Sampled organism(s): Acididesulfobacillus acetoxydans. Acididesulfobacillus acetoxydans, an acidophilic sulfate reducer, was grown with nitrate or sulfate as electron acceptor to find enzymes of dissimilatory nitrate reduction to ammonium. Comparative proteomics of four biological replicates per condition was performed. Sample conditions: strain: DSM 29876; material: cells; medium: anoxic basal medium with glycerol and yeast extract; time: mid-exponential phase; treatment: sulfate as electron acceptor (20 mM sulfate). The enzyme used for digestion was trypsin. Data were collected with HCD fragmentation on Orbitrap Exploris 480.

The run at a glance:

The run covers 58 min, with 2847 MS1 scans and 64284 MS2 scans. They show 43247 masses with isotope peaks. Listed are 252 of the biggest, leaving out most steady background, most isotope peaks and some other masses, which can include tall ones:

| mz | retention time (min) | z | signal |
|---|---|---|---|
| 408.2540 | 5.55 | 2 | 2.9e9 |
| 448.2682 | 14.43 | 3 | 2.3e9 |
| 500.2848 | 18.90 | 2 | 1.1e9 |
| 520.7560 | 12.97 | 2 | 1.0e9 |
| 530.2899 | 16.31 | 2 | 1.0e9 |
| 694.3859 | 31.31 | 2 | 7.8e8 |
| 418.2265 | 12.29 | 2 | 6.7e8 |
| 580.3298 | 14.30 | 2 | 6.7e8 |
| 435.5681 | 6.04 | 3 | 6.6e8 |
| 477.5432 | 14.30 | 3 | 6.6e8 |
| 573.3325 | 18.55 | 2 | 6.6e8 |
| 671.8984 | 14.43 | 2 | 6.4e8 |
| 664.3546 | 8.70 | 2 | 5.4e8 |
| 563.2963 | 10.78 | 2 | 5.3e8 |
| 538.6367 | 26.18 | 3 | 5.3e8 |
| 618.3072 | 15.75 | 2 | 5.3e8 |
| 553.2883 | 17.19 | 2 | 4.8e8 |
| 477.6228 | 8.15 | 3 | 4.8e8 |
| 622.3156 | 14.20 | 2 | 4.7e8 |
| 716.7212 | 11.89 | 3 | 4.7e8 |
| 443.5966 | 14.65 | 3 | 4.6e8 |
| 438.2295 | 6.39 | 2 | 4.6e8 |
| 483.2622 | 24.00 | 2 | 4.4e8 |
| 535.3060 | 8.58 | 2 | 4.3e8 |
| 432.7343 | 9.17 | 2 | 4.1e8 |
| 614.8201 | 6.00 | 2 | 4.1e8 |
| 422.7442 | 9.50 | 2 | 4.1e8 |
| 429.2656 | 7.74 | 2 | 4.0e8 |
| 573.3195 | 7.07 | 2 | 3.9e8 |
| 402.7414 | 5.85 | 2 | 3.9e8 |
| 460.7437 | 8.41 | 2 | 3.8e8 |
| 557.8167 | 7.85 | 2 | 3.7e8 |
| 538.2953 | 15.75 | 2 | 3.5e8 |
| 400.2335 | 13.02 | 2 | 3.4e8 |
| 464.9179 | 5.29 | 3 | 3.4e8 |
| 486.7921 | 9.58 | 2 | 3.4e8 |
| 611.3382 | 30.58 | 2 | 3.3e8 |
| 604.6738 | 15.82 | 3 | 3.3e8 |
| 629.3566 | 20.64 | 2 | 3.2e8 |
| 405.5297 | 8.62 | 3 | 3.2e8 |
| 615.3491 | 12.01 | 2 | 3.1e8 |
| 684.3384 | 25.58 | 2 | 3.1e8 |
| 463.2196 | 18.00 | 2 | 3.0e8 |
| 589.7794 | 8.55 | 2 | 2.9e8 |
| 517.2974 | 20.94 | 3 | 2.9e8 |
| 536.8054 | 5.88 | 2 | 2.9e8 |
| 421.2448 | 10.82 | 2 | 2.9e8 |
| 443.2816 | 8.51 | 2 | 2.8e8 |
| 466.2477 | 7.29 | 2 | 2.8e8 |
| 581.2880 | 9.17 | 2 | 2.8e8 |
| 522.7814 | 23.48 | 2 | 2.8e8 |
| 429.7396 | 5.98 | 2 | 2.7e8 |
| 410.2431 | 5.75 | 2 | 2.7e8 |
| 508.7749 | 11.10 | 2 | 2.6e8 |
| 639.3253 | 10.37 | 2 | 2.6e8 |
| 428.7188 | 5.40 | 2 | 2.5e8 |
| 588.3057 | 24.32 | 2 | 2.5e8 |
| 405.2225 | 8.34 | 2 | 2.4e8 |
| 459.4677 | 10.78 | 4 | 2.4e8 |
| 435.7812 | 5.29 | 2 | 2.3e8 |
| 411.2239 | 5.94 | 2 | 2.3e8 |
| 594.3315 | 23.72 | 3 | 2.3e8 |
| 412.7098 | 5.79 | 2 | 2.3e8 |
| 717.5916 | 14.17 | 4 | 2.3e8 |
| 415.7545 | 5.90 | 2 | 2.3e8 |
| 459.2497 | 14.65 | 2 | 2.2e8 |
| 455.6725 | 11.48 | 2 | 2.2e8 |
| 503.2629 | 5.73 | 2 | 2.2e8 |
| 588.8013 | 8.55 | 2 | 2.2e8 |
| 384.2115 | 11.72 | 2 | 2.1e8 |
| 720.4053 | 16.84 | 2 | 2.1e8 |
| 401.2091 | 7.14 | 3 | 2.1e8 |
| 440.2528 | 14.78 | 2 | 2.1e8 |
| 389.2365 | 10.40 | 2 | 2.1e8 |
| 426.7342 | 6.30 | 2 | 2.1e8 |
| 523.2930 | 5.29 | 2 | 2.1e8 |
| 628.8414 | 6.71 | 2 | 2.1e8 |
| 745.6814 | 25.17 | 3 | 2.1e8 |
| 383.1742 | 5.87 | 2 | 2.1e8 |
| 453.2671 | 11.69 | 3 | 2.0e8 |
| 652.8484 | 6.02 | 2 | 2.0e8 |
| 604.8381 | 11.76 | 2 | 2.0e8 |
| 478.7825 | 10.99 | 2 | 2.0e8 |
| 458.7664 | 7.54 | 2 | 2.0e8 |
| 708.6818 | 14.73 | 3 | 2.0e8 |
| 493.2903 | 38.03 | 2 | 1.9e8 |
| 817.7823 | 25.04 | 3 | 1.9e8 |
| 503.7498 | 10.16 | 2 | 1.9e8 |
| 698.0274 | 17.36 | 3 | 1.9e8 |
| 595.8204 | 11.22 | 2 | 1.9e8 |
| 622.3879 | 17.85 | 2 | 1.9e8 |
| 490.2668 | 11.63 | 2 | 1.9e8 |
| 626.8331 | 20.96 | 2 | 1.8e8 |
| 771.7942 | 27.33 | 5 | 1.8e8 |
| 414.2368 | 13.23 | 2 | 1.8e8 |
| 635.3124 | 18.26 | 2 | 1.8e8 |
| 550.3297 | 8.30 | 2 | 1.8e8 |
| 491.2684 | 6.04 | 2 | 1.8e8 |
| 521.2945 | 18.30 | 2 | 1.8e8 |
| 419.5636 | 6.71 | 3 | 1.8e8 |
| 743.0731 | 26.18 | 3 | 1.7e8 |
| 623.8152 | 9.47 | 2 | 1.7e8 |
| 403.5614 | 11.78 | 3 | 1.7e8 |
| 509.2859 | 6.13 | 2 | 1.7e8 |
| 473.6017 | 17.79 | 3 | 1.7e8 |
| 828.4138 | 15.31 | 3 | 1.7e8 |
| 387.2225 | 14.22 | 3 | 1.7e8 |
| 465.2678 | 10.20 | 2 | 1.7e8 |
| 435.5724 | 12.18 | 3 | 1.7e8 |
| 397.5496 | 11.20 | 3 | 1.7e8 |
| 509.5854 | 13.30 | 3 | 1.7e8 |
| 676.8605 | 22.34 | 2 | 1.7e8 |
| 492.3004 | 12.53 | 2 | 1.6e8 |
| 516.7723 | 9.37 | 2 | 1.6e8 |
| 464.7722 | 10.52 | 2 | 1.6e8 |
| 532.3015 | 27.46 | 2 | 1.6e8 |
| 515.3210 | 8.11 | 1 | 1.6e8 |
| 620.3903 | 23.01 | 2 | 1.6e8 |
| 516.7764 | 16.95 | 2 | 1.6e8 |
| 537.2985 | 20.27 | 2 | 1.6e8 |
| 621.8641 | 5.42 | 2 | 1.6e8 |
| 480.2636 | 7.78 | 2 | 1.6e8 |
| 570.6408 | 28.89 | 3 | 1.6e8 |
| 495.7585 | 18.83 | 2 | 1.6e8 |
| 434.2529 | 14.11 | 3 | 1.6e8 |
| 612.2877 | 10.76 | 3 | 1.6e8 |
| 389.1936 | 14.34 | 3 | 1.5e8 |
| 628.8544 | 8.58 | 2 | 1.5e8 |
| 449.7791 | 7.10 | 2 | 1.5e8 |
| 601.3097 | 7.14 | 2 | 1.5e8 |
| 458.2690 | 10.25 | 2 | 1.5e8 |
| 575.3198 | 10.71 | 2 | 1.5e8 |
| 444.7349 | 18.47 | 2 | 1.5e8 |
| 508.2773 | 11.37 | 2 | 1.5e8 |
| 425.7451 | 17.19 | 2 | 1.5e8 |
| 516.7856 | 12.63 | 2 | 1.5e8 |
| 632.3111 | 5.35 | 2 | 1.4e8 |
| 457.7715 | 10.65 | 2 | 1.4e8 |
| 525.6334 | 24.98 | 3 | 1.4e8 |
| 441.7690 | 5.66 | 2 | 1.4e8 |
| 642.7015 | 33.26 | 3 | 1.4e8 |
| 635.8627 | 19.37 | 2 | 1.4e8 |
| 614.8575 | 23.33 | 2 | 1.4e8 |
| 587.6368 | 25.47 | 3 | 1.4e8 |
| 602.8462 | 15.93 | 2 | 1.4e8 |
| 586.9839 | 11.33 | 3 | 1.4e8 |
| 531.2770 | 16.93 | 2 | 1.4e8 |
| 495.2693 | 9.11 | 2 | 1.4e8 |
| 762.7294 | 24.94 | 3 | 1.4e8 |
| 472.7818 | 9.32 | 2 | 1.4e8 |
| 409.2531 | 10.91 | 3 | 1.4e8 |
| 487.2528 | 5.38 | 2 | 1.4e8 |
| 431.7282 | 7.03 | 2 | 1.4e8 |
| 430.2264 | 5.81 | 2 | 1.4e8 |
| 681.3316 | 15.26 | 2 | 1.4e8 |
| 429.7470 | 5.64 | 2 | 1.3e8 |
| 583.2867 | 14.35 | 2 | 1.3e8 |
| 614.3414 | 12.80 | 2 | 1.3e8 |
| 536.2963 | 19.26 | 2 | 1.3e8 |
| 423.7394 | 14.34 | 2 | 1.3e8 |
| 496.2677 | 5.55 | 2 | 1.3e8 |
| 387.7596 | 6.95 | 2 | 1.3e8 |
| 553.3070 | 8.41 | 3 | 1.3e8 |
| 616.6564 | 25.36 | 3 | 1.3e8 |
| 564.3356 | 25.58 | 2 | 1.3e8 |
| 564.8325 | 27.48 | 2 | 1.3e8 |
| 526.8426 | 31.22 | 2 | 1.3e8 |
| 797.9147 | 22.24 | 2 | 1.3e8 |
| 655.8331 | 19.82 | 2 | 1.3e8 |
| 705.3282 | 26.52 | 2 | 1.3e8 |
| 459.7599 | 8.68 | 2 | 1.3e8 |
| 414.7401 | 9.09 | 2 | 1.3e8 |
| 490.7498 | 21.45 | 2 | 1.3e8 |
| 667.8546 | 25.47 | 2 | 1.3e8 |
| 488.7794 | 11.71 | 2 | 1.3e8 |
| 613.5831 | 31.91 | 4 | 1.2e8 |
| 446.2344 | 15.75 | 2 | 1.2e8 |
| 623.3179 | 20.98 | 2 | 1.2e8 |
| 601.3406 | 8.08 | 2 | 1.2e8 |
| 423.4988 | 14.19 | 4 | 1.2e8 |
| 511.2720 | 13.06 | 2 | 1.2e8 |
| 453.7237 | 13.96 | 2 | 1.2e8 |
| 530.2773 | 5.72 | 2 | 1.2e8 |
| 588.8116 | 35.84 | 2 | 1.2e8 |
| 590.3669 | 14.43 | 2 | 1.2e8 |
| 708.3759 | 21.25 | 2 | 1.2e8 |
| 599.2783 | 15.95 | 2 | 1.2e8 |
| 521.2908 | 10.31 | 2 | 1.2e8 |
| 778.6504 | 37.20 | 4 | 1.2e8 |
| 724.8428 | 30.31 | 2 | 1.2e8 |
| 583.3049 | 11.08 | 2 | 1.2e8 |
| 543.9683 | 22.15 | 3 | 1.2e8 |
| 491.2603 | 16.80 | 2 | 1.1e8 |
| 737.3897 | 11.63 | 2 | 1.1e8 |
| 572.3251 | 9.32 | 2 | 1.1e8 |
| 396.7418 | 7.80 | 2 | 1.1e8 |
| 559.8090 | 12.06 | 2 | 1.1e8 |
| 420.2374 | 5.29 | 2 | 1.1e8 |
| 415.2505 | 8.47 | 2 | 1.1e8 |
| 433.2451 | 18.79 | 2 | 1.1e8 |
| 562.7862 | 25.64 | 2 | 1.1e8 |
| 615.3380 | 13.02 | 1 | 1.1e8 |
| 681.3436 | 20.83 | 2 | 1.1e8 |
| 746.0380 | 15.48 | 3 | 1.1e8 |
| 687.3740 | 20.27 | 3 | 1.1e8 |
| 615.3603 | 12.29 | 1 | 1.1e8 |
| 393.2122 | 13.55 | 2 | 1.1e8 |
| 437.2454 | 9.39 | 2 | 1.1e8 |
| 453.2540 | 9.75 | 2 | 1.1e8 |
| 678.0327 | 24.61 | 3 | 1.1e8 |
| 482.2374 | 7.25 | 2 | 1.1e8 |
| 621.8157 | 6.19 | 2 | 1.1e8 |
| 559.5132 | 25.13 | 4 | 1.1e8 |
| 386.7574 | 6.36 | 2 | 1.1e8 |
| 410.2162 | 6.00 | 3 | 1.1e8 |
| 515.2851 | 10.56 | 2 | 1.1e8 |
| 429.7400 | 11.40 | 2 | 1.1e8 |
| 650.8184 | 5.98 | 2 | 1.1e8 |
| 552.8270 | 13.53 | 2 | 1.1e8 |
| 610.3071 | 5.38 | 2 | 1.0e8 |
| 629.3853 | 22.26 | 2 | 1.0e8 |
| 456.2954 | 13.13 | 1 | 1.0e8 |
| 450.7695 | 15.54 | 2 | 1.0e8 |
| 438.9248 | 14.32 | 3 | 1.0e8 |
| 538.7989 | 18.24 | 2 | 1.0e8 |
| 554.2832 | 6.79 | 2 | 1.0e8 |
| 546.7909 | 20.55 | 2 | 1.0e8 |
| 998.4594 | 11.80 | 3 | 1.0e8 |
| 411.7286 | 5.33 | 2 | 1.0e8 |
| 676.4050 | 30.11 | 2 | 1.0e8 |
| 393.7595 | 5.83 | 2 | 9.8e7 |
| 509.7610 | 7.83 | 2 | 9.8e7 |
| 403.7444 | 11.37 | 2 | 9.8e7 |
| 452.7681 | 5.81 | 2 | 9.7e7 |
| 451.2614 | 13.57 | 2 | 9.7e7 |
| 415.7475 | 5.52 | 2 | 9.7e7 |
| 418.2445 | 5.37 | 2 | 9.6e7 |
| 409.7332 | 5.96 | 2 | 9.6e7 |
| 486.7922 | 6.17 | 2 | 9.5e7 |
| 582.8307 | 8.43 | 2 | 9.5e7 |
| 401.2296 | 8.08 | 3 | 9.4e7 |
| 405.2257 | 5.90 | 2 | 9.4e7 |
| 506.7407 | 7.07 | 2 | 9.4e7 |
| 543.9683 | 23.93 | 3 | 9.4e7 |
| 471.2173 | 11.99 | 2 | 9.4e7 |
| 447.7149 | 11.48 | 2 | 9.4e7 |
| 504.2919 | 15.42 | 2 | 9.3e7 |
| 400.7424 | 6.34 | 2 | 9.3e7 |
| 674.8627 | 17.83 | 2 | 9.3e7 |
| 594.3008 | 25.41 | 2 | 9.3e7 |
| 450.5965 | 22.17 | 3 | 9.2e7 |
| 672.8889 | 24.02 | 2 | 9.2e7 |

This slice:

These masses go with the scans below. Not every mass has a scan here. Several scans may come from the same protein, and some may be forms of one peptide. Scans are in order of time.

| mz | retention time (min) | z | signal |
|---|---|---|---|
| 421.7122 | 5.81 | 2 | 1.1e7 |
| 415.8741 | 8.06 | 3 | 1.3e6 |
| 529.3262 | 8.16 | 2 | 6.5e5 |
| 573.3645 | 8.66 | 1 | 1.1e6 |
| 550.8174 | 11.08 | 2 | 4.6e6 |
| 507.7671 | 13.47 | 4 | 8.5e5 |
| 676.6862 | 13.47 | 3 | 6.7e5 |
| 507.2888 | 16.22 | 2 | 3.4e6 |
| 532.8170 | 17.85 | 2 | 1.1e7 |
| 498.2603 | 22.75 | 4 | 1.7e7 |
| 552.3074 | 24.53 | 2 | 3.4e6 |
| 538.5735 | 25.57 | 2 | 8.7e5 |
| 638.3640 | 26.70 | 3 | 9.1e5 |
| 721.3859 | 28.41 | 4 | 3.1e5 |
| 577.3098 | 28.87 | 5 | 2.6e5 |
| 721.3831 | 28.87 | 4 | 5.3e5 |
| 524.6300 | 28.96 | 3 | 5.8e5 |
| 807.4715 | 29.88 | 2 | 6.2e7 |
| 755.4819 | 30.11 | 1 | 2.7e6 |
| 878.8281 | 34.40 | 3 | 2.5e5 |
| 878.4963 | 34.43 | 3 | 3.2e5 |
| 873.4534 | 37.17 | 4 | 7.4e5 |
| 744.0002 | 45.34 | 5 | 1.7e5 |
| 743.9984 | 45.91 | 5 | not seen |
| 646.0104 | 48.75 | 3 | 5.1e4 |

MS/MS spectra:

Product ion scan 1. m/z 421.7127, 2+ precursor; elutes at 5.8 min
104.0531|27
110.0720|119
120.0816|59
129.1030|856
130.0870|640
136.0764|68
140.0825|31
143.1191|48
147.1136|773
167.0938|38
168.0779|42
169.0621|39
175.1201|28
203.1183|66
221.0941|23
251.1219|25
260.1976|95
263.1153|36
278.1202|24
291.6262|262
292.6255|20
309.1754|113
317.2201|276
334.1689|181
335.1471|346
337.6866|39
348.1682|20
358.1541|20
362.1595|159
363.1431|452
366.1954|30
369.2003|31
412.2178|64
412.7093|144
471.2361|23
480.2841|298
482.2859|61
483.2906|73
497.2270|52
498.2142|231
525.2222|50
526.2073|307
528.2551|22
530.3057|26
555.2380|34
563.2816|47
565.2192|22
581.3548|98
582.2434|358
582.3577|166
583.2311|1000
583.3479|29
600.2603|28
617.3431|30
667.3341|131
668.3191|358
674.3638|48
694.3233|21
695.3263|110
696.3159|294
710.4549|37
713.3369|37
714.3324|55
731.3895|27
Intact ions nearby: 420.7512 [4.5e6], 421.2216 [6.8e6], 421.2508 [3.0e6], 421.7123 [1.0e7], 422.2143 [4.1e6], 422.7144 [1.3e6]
Matched peaks: 110.0720 imm(H), 129.1030 y1-H2O, 130.0870 y1-NH3, 136.0764 imm(Y), 147.1136 y1, 169.0621 b2, 221.0941 int YG, 260.1976 y2, 309.1754 y5^2, 317.2201 y3, 335.1471 a4, 337.6866 y6^2, 358.1541 int GHY, 363.1431 b4, 366.1954 y7^2, 412.7093 prec-H2O^2, 471.2361 int HYGI, 480.2841 y4, 498.2142 a5, 526.2073 b5, 555.2380 a6, 565.2192 b6-H2O, 583.2311 b6, 617.3431 y5, 668.3191 a7, 674.3638 y6, 696.3159 b7, 731.3895 y7
Top hit: [Gln->pyro-Glu]-QGGHYGIK
Confidence: 99%
Next best: none close
Source protein: Stage IV sporulation protein A (DEACI_2607, A0A8S0Y3G1)

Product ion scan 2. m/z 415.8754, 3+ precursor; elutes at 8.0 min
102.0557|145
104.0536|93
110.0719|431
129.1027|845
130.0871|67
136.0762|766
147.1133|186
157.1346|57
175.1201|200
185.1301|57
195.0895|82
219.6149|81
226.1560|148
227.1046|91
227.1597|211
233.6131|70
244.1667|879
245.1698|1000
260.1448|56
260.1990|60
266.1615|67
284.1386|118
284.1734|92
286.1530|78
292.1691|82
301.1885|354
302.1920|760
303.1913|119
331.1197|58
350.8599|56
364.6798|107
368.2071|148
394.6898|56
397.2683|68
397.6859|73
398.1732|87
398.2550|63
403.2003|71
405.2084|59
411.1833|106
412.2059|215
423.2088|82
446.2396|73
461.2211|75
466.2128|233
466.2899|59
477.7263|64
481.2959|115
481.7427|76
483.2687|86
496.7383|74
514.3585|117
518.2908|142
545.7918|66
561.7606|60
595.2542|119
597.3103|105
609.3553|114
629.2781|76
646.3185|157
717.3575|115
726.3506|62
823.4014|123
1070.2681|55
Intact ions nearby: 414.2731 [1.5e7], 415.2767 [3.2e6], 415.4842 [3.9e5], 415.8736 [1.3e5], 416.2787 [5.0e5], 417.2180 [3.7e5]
Matched peaks: 102.0557 imm(E), 104.0536 imm(M), 110.0719 imm(H), 129.1027 y1-H2O, 130.0871 y1-NH3, 136.0762 imm(Y), 147.1133 y1, 266.1615 y2-H2O, 284.1734 y2, 292.1691 b2, 403.2003 y7-H2O^2, 412.2059 y7^2, 423.2088 b3, 477.7263 y8^2, 483.2687 y4, 597.3103 y5, 726.3506 y6, 823.4014 y7
Top hit: YKMPENAQHK
Confidence: 98%
Next best: none close
Source protein: Stage IV sporulation protein A (DEACI_2607, A0A8S0Y3G1)

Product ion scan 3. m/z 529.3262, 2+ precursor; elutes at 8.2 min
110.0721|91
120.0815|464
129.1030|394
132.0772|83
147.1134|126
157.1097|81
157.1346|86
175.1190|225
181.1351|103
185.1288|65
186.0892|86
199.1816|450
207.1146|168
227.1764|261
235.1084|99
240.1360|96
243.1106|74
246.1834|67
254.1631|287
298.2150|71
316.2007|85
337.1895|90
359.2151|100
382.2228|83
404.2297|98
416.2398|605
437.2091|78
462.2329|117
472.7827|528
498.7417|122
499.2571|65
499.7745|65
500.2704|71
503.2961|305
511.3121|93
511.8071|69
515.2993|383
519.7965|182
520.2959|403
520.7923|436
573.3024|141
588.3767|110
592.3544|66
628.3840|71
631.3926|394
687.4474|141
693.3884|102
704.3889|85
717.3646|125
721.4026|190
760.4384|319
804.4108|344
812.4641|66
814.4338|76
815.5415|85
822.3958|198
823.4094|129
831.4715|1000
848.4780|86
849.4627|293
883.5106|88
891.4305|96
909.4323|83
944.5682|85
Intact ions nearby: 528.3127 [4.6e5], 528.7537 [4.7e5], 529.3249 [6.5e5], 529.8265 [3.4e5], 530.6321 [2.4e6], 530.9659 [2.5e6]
Matched peaks: 157.1097 y1-H2O, 175.1190 y1, 199.1816 a2, 227.1764 b2, 298.2150 b3, 316.2007 y5^2, 404.2297 y3, 416.2398 y7^2, 472.7827 y8^2, 503.2961 y4, 631.3926 y5, 760.4384 y6, 814.4338 y7-NH3, 831.4715 y7, 944.5682 y8
Top hit: LLAEKVQTR
Confidence: 99%
Next best: none close
Source protein: Pyridoxal phosphate homeostasis protein (DEACI_0174, A0A8S0VYB7)

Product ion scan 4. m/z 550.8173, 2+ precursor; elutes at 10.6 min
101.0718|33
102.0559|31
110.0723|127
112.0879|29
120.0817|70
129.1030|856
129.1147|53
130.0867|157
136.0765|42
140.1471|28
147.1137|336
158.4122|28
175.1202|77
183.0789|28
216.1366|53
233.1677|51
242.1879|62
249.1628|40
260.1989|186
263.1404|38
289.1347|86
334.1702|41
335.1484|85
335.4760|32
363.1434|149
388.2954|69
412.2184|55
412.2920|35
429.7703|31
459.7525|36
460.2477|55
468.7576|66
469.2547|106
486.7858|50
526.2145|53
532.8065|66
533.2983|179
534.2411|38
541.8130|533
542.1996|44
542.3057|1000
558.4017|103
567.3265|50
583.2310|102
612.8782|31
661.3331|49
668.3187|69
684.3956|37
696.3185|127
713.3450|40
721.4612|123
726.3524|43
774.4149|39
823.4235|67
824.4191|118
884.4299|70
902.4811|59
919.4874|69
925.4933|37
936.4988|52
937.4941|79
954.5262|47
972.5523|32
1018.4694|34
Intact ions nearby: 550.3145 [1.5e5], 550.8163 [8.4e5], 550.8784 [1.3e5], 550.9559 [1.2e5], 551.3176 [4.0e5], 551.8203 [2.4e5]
Relative to scan 1, the neutral mass is about 258.21 Da heavier. The peaks in common include that scan's y1 and y2. Shifted by that mass: scan 1's b7 to 954.5262 (b9 here).
Matched peaks: 101.0718 a1, 110.0723 imm(H), 129.1030 y1-H2O, 130.0867 y1-NH3, 136.0765 imm(Y), 147.1137 y1, 242.1879 y2-H2O, 260.1989 y2, 363.1434 b4-NH3, 388.2954 y3, 412.2184 b8-H2O^2, 412.2920 int GIKL, 429.7703 y7^2, 468.7576 b9-H2O^2, 469.2547 b9-NH3^2, 486.7858 y9^2, 526.2145 b5-NH3, 541.8130 prec-H2O^2, 542.3057 prec-NH3^2, 558.4017 y5, 583.2310 b6-NH3, 696.3185 b7-NH3, 713.3450 b7, 721.4612 y6, 823.4235 b8-H2O, 824.4191 b8-NH3, 936.4988 b9-H2O, 937.4941 b9-NH3, 954.5262 b9, 972.5523 y9
Top hit: QGGHYGIKLK
Confidence: 99%
Next best: none close
Source protein: Stage IV sporulation protein A (DEACI_2607, A0A8S0Y3G1)

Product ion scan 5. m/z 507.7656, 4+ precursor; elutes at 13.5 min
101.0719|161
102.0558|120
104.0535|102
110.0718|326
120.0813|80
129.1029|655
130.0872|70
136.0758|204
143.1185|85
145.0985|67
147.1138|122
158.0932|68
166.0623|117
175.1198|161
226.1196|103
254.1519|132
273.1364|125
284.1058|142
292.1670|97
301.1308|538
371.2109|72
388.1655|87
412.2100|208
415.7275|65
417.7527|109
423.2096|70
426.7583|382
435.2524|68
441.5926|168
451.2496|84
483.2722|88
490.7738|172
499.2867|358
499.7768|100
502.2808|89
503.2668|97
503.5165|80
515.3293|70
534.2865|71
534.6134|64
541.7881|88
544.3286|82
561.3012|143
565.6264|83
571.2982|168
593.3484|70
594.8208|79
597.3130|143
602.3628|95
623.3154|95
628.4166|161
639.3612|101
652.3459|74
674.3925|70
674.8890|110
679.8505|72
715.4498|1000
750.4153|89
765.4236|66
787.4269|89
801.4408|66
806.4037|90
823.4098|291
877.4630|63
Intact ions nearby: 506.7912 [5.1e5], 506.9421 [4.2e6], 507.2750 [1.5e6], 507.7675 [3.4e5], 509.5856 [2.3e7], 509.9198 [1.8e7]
Relative to scan 2, the neutral mass is about 782.43 Da heavier. The peaks in common include that scan's y1, y4, y5, y7 and y7^2.
Matched peaks: 101.0719 imm(Q), 102.0558 a1, 104.0535 imm(M), 110.0718 imm(H), 129.1029 y1-H2O, 130.0872 y1-NH3, 136.0758 imm(Y), 147.1138 y1, 412.2100 y7^2, 423.2096 int YKM, 483.2722 y4, 503.2668 prec-H2O^4, 503.5165 prec-NH3^4, 534.2865 y13^3, 541.7881 y9^2, 594.8208 b10-NH3^2, 597.3130 y5, 623.3154 y10^2, 652.3459 b6-H2O, 679.8505 y11^2, 765.4236 b7-H2O, 823.4098 y7
Top hit: EGIQNKLYKMPENAQHK
Confidence: 90%
Next best: none close
Source protein: Stage IV sporulation protein A (DEACI_2607, A0A8S0Y3G1)

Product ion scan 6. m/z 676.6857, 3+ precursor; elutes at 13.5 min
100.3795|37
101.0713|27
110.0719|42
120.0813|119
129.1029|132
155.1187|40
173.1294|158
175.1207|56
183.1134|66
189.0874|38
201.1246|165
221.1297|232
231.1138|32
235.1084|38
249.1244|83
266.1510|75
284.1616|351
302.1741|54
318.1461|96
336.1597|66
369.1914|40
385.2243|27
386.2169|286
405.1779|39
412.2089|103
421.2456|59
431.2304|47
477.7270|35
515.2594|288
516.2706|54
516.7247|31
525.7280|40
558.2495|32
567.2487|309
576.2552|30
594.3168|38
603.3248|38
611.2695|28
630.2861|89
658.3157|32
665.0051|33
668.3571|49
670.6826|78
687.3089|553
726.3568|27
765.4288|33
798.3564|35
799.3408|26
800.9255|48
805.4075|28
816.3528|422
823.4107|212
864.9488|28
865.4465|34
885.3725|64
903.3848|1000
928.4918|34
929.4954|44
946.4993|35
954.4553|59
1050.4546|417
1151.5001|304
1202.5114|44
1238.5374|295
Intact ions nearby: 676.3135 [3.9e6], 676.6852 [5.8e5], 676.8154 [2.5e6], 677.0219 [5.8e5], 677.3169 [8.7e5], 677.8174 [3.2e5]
Relative to scan 2, the neutral mass is about 782.43 Da heavier. Shared peaks include that scan's y6, y7, y7^2 and y8^2.
Matched peaks: 101.0713 imm(Q), 110.0719 imm(H), 129.1029 y1-H2O, 412.2089 y7^2, 477.7270 y8^2, 594.3168 b10-H2O^2, 603.3248 b10^2, 670.6826 prec-H2O^3, 726.3568 y6, 765.4288 b7-H2O, 800.9255 y13^2, 805.4075 y7-H2O, 823.4107 y7, 864.9488 y14^2, 865.4465 y14^2 isotope, 928.4918 b8-H2O, 946.4993 b8, 954.4553 y8
Top hit: EGIQNKLYKMPENAQHK
Confidence: 90%
Next best: none close
Source protein: Stage IV sporulation protein A (DEACI_2607, A0A8S0Y3G1)
Probable co-eluting peptide: ISTFSEGDEPNR, 2+, precursor 676.31. Ions: 175.1207 y1, 201.1246 b2, 302.1741 b3, 386.2169 y3, 515.2594 y4, 630.2861 y5, 687.3089 y6, 816.3528 y7, 903.3848 y8, 1050.4546 y9, 1151.5001 y10, 1238.5374 y11

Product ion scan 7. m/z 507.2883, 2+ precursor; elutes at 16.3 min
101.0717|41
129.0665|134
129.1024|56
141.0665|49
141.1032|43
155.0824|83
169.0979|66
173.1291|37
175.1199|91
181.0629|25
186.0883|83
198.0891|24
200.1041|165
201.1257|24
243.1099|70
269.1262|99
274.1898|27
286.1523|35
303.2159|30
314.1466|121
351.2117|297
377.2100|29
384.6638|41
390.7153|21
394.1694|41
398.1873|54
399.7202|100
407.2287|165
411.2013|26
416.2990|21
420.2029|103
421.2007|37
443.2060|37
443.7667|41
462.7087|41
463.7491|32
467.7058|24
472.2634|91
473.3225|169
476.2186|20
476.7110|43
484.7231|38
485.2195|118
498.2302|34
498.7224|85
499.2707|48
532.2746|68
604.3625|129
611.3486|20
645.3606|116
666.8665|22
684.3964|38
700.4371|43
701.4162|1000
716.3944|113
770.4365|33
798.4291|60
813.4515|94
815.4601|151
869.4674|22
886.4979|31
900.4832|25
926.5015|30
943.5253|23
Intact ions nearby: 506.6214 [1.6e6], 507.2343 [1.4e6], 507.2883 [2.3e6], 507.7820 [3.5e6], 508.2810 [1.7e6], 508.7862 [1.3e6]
Matched peaks: 173.1291 a2, 175.1199 y1, 201.1257 b2, 274.1898 y2, 407.2287 y7^2, 532.2746 y4, 611.3486 b6, 645.3606 y5, 716.3944 y6, 813.4515 y7, 900.4832 y8
Top hit: LSPAIEEVR
Confidence: 99%
Next best: none close
Source protein: Stage IV sporulation protein A (DEACI_2607, A0A8S0Y3G1)

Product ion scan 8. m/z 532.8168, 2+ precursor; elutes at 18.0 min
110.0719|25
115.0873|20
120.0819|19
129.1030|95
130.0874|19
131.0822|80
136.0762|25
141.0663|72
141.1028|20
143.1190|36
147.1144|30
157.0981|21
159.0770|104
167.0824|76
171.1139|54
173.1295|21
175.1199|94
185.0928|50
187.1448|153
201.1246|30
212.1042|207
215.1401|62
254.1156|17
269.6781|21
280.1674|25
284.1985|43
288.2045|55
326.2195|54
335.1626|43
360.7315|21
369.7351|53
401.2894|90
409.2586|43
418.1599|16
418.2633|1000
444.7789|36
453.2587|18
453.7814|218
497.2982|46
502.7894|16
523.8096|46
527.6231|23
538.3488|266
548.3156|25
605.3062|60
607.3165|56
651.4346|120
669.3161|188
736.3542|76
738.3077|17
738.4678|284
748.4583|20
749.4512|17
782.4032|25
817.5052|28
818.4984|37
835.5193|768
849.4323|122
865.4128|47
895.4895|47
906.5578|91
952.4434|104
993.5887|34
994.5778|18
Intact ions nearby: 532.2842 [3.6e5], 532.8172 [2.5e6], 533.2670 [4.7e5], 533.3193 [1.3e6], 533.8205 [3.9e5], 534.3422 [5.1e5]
Matched peaks: 110.0719 imm(H), 131.0822 a2, 141.0663 b2-H2O, 157.0981 int PS-CO, 159.0770 b2, 167.0824 int PS-H2O, 173.1295 int SL-CO, 175.1199 y1, 185.0928 int PS, 201.1246 int SL, 212.1042 b3-H2O, 288.2045 y2, 326.2195 y5^2, 360.7315 y6-H2O^2, 369.7351 y6^2, 401.2894 y3, 409.2586 y7-H2O^2, 418.2633 y7^2, 444.7789 y8-H2O^2, 453.7814 y8^2, 497.2982 y9^2, 523.8096 prec-H2O^2, 538.3488 y4, 651.4346 y5, 738.4678 y6, 817.5052 y7-H2O, 818.4984 y7-NH3, 835.5193 y7, 906.5578 y8, 993.5887 y9
Top hit: ASAPSLHILR
Confidence: 99%
Next best: none close
Source protein: Stage IV sporulation protein A (DEACI_2607, A0A8S0Y3G1)

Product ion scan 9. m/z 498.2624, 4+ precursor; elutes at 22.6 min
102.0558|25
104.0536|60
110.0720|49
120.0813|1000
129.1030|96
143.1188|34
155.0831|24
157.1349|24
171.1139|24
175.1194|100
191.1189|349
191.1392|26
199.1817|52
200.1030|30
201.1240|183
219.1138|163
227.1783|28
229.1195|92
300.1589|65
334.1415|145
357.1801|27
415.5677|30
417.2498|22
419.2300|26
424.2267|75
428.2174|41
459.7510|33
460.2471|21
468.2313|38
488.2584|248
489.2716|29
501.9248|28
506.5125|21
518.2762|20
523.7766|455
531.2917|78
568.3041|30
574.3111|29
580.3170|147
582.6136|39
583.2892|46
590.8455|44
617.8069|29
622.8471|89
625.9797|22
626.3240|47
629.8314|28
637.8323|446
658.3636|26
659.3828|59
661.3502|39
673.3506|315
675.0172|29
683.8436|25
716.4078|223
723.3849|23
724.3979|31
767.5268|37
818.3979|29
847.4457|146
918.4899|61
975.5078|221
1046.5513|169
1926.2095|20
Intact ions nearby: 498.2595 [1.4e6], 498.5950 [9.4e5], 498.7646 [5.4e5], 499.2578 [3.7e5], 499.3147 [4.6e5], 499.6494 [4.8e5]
Matched peaks: 102.0558 imm(E), 104.0536 imm(M), 175.1194 y1, 199.1817 a2, 227.1783 b2, 415.5677 y10^3, 468.2313 y7^2, 574.3111 y9^2, 590.8455 y10-CH4SO^2, 622.8471 y10^2, 626.3240 y16^3, 658.3636 y11^2
Top hit: LLDSDMAPLVAREM[Oxidation]EKR
Confidence: 90%
Next best: none close
Source protein: Coenzyme A disulfide reductase (DEACI_2851, A0A8S0W420)

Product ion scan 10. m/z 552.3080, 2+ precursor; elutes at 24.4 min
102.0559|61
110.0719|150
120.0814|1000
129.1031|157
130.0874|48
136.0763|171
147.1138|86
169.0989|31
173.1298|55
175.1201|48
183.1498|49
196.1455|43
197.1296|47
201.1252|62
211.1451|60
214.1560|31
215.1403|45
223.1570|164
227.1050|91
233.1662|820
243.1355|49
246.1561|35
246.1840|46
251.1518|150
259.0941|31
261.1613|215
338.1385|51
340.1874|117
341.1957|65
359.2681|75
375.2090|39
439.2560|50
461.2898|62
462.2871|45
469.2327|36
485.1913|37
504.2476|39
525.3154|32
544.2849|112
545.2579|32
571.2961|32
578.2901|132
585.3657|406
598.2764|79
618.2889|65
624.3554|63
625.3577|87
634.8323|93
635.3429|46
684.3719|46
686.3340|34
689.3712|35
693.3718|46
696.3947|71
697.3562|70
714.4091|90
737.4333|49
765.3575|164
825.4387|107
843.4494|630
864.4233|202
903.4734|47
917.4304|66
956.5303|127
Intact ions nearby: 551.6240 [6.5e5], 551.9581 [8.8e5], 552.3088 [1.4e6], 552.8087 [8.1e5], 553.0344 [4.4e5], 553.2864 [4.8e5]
Matched peaks: 102.0559 imm(E), 120.0814 imm(F), 129.1031 y1-H2O, 130.0874 y1-NH3, 147.1138 y1, 215.1403 int LE-CO, 227.1050 int EP, 233.1662 a2, 243.1355 int LE, 246.1840 y2, 259.0941 int EE, 261.1613 b2, 340.1874 int PEL, 359.2681 y3, 439.2560 int PELV, 469.2327 int LEEP, 485.1913 int EEPE, 585.3657 y5, 696.3947 y6-H2O, 714.4091 y6, 825.4387 y7-H2O, 843.4494 y7, 956.5303 y8
Top hit: FLEEPELVK
Confidence: 99%
Next best: none close
Source protein: Stage IV sporulation protein A (DEACI_2607, A0A8S0Y3G1)

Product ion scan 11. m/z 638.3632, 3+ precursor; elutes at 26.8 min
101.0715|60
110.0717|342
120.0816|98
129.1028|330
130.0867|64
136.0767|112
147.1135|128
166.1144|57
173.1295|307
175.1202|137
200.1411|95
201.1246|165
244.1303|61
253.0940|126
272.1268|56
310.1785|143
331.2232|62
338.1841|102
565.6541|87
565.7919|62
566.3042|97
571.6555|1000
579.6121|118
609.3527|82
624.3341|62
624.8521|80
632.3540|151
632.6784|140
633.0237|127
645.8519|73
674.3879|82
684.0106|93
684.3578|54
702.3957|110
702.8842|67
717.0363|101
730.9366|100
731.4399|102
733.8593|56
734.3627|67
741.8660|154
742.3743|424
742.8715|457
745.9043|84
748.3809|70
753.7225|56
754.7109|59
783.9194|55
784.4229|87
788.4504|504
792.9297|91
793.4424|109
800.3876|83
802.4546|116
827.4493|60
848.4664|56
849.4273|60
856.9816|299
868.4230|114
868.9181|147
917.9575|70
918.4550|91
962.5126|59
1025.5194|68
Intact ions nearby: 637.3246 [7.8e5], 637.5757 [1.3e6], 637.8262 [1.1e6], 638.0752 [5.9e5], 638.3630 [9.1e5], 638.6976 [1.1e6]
Matched peaks: 101.0715 imm(Q), 110.0717 imm(H), 129.1028 y1-H2O, 130.0867 y1-NH3, 136.0767 imm(Y), 147.1135 y1, 173.1295 a2, 201.1246 b2, 310.1785 y2, 338.1841 b3, 571.6555 y14^3, 609.3527 y15^3, 632.3540 prec-H2O^3, 674.3879 y11^2, 730.9366 y12^2, 731.4399 y12^2 isotope, 745.9043 b13^2, 788.4504 y13^2, 793.4424 b14-H2O^2, 802.4546 b14^2, 848.4664 y14-NH3^2, 856.9816 y14^2
Top hit: SLHDLVREGIQNKLYK
Confidence: 99%
Next best: none close
Source protein: Stage IV sporulation protein A (DEACI_2607, A0A8S0Y3G1)

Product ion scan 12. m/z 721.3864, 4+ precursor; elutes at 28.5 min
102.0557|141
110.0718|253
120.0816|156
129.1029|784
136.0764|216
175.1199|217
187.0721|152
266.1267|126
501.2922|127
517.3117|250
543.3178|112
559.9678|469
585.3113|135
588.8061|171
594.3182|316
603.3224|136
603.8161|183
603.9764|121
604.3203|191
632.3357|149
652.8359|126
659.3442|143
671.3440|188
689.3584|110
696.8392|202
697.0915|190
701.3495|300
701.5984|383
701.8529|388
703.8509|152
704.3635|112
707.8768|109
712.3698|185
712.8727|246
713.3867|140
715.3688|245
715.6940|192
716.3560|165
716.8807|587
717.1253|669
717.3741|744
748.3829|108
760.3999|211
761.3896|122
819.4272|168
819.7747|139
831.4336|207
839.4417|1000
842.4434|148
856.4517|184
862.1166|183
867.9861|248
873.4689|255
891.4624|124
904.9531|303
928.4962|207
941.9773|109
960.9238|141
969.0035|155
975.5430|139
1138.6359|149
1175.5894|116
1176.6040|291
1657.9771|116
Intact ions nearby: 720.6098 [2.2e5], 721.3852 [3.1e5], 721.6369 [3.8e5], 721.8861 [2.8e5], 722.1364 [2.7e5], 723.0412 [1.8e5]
Relative to scan 6, this peptide measures about 854.48 Da heavier. Recurring here: that scan's b10^2. Moved by the same mass, divided by the ion's charge: that scan's y7^2 to 839.4417 (y14^2 here), y8^2 to 904.9531 (y15^2 here).
Matched peaks: 102.0557 a1, 110.0718 imm(H), 136.0764 imm(Y), 175.1199 y1, 187.0721 b2, 266.1267 int QH, 501.2922 y8^2, 517.3117 y4, 559.9678 y14^3, 594.3182 b10-H2O^2, 603.3224 b10^2, 632.3357 y5, 716.3560 b12^2, 716.8807 prec-H2O^4, 717.1253 prec-NH3^4, 717.3741 y12-H2O^2, 760.3999 y6, 839.4417 y14^2, 856.4517 y7-NH3, 873.4689 y7, 904.9531 y15^2, 928.4962 b8-H2O, 969.0035 y16^2, 1138.6359 y9
Top hit: EGIQNKLYKMPENAQHKLQDTLQR
Confidence: 99%
Next best: none close
Source protein: Stage IV sporulation protein A (DEACI_2607, A0A8S0Y3G1)

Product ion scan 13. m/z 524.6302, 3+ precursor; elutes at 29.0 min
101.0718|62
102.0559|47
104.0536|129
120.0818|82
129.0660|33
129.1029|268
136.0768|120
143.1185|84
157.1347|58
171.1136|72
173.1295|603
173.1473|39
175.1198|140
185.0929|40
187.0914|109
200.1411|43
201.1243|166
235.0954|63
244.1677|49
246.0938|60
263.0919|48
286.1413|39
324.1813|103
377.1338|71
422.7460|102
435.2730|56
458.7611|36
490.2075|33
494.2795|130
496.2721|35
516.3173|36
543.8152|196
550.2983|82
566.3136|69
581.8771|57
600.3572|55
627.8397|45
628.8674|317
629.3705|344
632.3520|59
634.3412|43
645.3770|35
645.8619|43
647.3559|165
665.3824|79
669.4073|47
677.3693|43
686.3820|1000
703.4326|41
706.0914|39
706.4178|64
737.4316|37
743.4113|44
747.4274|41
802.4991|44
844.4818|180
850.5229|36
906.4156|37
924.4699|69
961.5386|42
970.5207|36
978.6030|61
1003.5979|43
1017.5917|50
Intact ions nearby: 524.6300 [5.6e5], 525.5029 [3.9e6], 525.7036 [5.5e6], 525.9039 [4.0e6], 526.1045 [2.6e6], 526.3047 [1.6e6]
Matched peaks: 101.0718 int AG-CO, 120.0818 imm(F), 129.0660 int AG, 143.1185 int GL-CO, 171.1136 int GL, 173.1295 a2, 175.1198 y1, 201.1243 b2, 286.1413 int LDG, 458.7611 y8^2, 494.2795 y9^2, 543.8152 y10^2, 600.3572 y11^2, 628.8674 y12^2, 629.3705 y12^2 isotope, 632.3520 y5, 677.3693 y13-H2O^2, 686.3820 y13^2, 970.5207 y9-NH3
Top hit: SLDGLVAGARNPFVR
Confidence: 99%
Next best: none close
Source protein: Lactose synthase/undecaprenyldiphospho-muramoylpentapeptide beta-N-acetylglucosaminyltransferase (DEACI_0080, A0A8S0W1K8)

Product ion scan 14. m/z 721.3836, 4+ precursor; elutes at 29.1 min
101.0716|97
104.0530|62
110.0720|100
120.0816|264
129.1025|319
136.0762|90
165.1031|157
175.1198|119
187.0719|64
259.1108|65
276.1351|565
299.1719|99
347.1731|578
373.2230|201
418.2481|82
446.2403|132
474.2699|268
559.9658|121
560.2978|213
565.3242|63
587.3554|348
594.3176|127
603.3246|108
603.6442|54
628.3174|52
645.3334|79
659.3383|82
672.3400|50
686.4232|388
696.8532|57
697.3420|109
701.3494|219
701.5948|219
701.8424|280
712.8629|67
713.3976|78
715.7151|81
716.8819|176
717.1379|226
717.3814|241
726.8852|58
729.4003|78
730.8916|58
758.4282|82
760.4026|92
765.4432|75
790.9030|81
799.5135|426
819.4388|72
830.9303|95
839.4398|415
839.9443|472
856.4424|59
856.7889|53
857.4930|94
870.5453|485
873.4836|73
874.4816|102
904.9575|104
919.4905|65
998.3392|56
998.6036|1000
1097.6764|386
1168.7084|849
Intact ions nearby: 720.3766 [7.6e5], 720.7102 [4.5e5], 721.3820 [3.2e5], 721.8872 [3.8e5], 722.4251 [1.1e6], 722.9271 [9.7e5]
The same precursor as scan 12. Recurring here: that scan's b2, b10^2, y1, y6, y7, y14^2, y14^3 and y15^2.
Matched peaks: 101.0716 imm(Q), 104.0530 imm(M), 110.0720 imm(H), 136.0762 imm(Y), 175.1198 y1, 187.0719 b2, 559.9658 y14^3, 560.2978 y14^3 isotope, 594.3176 b10-H2O^2, 603.3246 b10^2, 603.6442 y15^3, 716.8819 prec-H2O^4, 717.1379 prec-H2O^4 isotope, 717.3814 y12-H2O^2, 760.4026 y6, 830.9303 y14-NH3^2, 839.4398 y14^2, 839.9443 y14^2 isotope, 873.4836 y7, 904.9575 y15^2
Top hit: EGIQNKLYKMPENAQHKLQDTLQR
Confidence: 90%
Next best: none close
Source protein: Stage IV sporulation protein A (DEACI_2607, A0A8S0Y3G1)

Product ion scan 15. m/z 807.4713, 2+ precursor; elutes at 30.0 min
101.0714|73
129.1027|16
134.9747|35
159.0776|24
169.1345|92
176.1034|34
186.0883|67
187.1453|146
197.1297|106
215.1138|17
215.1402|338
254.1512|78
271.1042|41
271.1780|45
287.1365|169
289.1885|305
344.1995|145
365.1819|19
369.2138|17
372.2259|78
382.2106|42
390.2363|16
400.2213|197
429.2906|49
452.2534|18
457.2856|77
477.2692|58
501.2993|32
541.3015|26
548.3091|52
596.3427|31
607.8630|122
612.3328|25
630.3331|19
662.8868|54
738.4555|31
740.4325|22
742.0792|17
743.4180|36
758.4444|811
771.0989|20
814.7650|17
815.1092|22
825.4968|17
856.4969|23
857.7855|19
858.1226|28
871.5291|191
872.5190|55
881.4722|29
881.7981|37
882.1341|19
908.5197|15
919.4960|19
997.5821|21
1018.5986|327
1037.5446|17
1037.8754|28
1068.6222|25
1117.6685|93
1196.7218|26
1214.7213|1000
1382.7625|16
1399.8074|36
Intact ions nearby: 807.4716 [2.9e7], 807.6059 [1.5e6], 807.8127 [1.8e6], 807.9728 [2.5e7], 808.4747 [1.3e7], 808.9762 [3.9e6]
Matched peaks: 101.0714 imm(Q), 129.1027 y1-H2O, 159.0776 int TG, 186.0883 int GQ, 187.1453 a2, 197.1297 b2-H2O, 215.1402 b2, 254.1512 b3-H2O, 271.1780 y3-H2O, 287.1365 int TGQ, 289.1885 y3, 344.1995 int PVF, 369.2138 int PLAS, 372.2259 y4-H2O, 382.2106 b4-H2O, 390.2363 y4, 400.2213 b4, 457.2856 int PVFI, 477.2692 y5, 541.3015 int PLASTA, 548.3091 y6, 596.3427 b6, 607.8630 y12^2, 662.8868 y13-H2O^2, 740.4325 y8-H2O, 743.4180 b7, 758.4444 y8, 856.4969 b8, 871.5291 y9, 1018.5986 y10, 1117.6685 y11, 1214.7213 y12, 1399.8074 y14
Top hit: LTGQPVFIPLASTAAK
Confidence: 99%
Next best: none close
Source protein: Coenzyme A disulfide reductase (DEACI_2851, A0A8S0W420)

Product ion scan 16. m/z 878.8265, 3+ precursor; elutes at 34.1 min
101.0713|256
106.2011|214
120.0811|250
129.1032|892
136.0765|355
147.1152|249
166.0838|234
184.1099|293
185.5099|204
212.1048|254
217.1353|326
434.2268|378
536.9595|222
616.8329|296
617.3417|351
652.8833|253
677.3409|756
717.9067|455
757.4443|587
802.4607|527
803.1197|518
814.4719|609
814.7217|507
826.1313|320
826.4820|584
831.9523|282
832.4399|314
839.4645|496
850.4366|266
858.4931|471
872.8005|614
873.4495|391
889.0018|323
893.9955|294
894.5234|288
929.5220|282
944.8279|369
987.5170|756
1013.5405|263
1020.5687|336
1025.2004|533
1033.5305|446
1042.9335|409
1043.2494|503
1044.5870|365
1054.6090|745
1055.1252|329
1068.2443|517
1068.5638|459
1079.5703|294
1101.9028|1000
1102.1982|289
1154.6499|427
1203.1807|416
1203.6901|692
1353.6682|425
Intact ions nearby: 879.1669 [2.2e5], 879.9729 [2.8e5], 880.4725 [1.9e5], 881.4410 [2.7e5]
Matched peaks: -
Top hit: none found

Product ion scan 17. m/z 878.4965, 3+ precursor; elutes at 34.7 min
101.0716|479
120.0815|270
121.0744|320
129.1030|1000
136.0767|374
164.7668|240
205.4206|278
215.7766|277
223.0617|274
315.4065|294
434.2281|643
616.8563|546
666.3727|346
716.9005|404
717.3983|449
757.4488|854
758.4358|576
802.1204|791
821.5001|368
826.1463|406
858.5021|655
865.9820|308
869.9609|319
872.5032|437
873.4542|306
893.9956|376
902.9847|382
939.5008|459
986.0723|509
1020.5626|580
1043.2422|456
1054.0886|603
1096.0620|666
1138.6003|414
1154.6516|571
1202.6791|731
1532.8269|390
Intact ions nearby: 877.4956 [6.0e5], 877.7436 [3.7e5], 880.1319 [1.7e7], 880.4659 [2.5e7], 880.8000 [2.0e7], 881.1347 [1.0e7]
Matched peaks: 129.1030 y1-H2O, 434.2281 y4, 666.3727 b13^2, 716.9005 b14^2, 717.3983 b14^2 isotope, 757.4488 y7, 802.1204 y22^3, 858.5021 y8, 872.5032 b9-H2O, 1054.0886 y19^2, 1202.6791 y22^2
Top hit: ASAPSLHILRADVTTEITPLIGTEK
Confidence: 90%
Next best: none close
Source protein: Stage IV sporulation protein A (DEACI_2607, A0A8S0Y3G1)

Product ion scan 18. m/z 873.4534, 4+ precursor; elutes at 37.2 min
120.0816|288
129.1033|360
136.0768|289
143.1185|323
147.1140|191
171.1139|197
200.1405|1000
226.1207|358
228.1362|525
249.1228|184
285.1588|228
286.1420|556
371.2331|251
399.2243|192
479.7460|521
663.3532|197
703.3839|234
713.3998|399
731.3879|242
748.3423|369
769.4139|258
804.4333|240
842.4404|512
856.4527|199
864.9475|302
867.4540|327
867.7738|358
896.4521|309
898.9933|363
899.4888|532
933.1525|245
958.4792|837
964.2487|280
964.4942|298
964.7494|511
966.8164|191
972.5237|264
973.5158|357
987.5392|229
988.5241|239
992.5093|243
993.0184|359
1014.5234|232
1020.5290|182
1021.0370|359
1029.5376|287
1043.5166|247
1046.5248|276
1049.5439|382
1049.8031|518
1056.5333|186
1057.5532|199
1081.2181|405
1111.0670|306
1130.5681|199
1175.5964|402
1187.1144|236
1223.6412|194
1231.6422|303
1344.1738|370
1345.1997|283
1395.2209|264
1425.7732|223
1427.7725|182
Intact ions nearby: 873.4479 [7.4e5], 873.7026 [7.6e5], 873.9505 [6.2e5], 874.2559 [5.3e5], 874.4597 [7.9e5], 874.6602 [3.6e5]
Matched peaks: 120.0816 imm(F), 129.1033 y1-H2O, 136.0768 imm(Y), 147.1140 y1, 200.1405 a2, 228.1362 b2, 285.1588 b3, 703.3839 b7, 713.3998 y13^2, 731.3879 y7, 769.4139 y14-NH3^2, 804.4333 b8, 842.4404 y15^2, 896.4521 y23^3, 898.9933 y16^2, 899.4888 y16^2 isotope, 972.5237 y17^2, 987.5392 y9, 1029.5376 b10, 1231.6422 y21^2, 1344.1738 y23^2, 1425.7732 y13
Top hit: NIGYGVVTPQLEEM[Oxidation]FLEEPELVKQGGHYGIK
Confidence: 90%
Next best: none close
Source protein: Stage IV sporulation protein A (DEACI_2607, A0A8S0Y3G1)
Probable co-eluting peptide: VADLIDANAEKLAMIETLDNGKPIRETTGIDVPLSSDHFR, 5+, precursor 873.86. Ions: 171.1139 b2, 286.1420 b3, 399.2243 b4, 748.3423 y6, 958.4792 y8, 1057.5532 y9

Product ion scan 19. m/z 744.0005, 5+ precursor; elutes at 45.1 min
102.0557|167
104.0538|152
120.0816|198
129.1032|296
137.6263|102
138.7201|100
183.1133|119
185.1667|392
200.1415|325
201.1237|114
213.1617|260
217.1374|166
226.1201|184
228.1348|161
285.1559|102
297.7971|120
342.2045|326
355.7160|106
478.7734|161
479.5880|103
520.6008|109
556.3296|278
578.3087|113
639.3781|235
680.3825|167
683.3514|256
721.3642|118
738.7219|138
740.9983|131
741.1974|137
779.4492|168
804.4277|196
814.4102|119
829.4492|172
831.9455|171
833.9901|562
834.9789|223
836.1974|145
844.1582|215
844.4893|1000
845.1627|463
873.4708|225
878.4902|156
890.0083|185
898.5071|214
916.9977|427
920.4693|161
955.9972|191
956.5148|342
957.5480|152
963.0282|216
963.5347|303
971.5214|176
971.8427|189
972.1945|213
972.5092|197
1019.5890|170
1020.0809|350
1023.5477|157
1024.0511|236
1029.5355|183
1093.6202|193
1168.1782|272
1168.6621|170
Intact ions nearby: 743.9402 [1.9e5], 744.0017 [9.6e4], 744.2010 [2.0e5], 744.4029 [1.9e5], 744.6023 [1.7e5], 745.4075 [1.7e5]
Compared with scan 18, this peptide measures about 225.18 Da heavier. Shared peaks include that scan's b2, b3, b8 and b10. Shifted by that mass, divided by the ion's charge: that scan's y23^3 to 971.5214 (y25^3 here).
Matched peaks: 102.0557 imm(E), 104.0538 imm(M), 120.0816 imm(F), 129.1032 y1-H2O, 200.1415 a2, 228.1348 b2, 285.1559 b3, 342.2045 int ELV, 556.3296 y15^3, 804.4277 b8, 833.9901 y15^2, 890.0083 y16-NH3^2, 898.5071 y16^2, 963.0282 y17^2, 963.5347 y17^2 isotope, 971.5214 y25^3, 1019.5890 y18^2, 1029.5355 b10
Top hit: NIGYGVVTPQLEEMFLEEPELVKQGGHYGIKLK
Confidence: 90%
Next best: none close
Source protein: Stage IV sporulation protein A (DEACI_2607, A0A8S0Y3G1)

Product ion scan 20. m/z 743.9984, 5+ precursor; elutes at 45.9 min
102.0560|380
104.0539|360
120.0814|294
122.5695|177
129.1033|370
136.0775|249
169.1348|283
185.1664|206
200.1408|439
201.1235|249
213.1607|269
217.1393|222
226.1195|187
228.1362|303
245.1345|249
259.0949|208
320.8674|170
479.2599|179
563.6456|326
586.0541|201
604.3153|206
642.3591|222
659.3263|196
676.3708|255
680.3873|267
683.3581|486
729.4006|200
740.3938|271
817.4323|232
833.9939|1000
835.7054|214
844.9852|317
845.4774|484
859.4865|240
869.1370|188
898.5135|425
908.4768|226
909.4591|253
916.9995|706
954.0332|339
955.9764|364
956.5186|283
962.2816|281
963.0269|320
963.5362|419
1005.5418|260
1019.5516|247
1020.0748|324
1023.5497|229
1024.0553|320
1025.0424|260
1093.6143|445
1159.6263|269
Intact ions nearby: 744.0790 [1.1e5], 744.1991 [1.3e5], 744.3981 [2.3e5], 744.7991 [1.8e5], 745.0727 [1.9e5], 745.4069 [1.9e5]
Same precursor as scan 19. Recurring here: scan 19's b2, y15^2, y16^2 and y17^2.
Matched peaks: 102.0560 imm(E), 104.0539 imm(M), 120.0814 imm(F), 129.1033 y1-H2O, 136.0775 imm(Y), 200.1408 a2, 228.1362 b2, 604.3153 b6, 642.3591 y17^3, 740.3938 prec-H2O^5, 833.9939 y15^2, 898.5135 y16^2, 954.0332 y17-H2O^2, 963.0269 y17^2, 963.5362 y17^2 isotope
Top hit: NIGYGVVTPQLEEMFLEEPELVKQGGHYGIKLK
Confidence: 60%
Next best: something unlisted - 40%
Source protein: Stage IV sporulation protein A (DEACI_2607, A0A8S0Y3G1), if the peptide is right

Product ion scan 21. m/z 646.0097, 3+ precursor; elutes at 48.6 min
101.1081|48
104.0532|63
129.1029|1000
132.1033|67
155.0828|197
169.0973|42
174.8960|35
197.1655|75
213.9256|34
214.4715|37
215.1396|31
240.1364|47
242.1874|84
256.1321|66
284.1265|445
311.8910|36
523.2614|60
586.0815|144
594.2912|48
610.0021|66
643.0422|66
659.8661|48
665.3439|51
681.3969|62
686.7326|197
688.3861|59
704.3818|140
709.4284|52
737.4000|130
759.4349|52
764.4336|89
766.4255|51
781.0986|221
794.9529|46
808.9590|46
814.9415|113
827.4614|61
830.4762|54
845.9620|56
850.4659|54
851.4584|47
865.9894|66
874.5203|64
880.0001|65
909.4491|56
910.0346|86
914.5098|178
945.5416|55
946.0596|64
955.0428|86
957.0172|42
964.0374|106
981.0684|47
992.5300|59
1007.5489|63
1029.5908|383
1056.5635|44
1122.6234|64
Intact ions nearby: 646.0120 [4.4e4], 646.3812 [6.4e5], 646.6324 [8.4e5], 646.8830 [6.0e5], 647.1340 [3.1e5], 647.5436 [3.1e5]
Matched peaks: -
Top hit: no confident match

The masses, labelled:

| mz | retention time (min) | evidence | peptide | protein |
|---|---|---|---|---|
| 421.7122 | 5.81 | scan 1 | [Gln->pyro-Glu]-QGGHYGIK | Stage IV sporulation protein A (A0A8S0Y3G1) |
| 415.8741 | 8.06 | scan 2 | YKMPENAQHK | Stage IV sporulation protein A (A0A8S0Y3G1) |
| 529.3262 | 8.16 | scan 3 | LLAEKVQTR | Pyridoxal phosphate homeostasis protein (A0A8S0VYB7) |
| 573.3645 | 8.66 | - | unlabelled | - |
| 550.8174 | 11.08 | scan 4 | QGGHYGIKLK | Stage IV sporulation protein A (A0A8S0Y3G1) |
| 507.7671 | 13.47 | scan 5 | EGIQNKLYKMPENAQHK | Stage IV sporulation protein A (A0A8S0Y3G1) |
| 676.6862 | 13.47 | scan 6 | EGIQNKLYKMPENAQHK | Stage IV sporulation protein A (A0A8S0Y3G1) |
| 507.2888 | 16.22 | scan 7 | LSPAIEEVR | Stage IV sporulation protein A (A0A8S0Y3G1) |
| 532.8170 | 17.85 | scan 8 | ASAPSLHILR | Stage IV sporulation protein A (A0A8S0Y3G1) |
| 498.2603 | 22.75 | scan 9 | LLDSDMAPLVAREM[Oxidation]EKR | Coenzyme A disulfide reductase (A0A8S0W420) |
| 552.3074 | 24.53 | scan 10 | FLEEPELVK | Stage IV sporulation protein A (A0A8S0Y3G1) |
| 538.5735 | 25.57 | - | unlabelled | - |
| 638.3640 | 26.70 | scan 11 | SLHDLVREGIQNKLYK | Stage IV sporulation protein A (A0A8S0Y3G1) |
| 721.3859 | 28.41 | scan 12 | EGIQNKLYKMPENAQHKLQDTLQR | Stage IV sporulation protein A (A0A8S0Y3G1) |
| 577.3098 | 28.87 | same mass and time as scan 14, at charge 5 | EGIQNKLYKMPENAQHKLQDTLQR | Stage IV sporulation protein A (A0A8S0Y3G1) |
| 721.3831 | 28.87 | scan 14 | EGIQNKLYKMPENAQHKLQDTLQR | Stage IV sporulation protein A (A0A8S0Y3G1) |
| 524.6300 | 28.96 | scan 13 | SLDGLVAGARNPFVR | Lactose synthase/undecaprenyldiphospho-muramoylpentapeptide beta-N-acetylglucosaminyltransferase (A0A8S0W1K8) |
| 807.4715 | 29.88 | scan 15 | LTGQPVFIPLASTAAK | Coenzyme A disulfide reductase (A0A8S0W420) |
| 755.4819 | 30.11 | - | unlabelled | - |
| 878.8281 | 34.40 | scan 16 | unlabelled | - |
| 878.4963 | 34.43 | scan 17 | ASAPSLHILRADVTTEITPLIGTEK | Stage IV sporulation protein A (A0A8S0Y3G1) |
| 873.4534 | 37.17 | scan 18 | NIGYGVVTPQLEEM[Oxidation]FLEEPELVKQGGHYGIK | Stage IV sporulation protein A (A0A8S0Y3G1) |
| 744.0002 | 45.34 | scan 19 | NIGYGVVTPQLEEMFLEEPELVKQGGHYGIKLK | Stage IV sporulation protein A (A0A8S0Y3G1) |
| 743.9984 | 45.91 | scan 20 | NIGYGVVTPQLEEMFLEEPELVKQGGHYGIKLK (uncertain) | Stage IV sporulation protein A (A0A8S0Y3G1), if the peptide is right |
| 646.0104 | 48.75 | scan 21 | unlabelled | - |

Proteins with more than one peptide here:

- Scans 1, 2, 4, 5, 6, 7, 8, 10, 11, 12, 14, 17, 18 and 19: 12 peptides of Stage IV sporulation protein A (DEACI_2607, A0A8S0Y3G1). These scans cover residues 355-421 and 450-480 of its 494 residues. Scan 20 may belong here too.
- Scans 9 and 15: 2 peptides of Coenzyme A disulfide reductase (DEACI_2851, A0A8S0W420). These scans cover residues 195-211 and 299-314 of its 559 residues.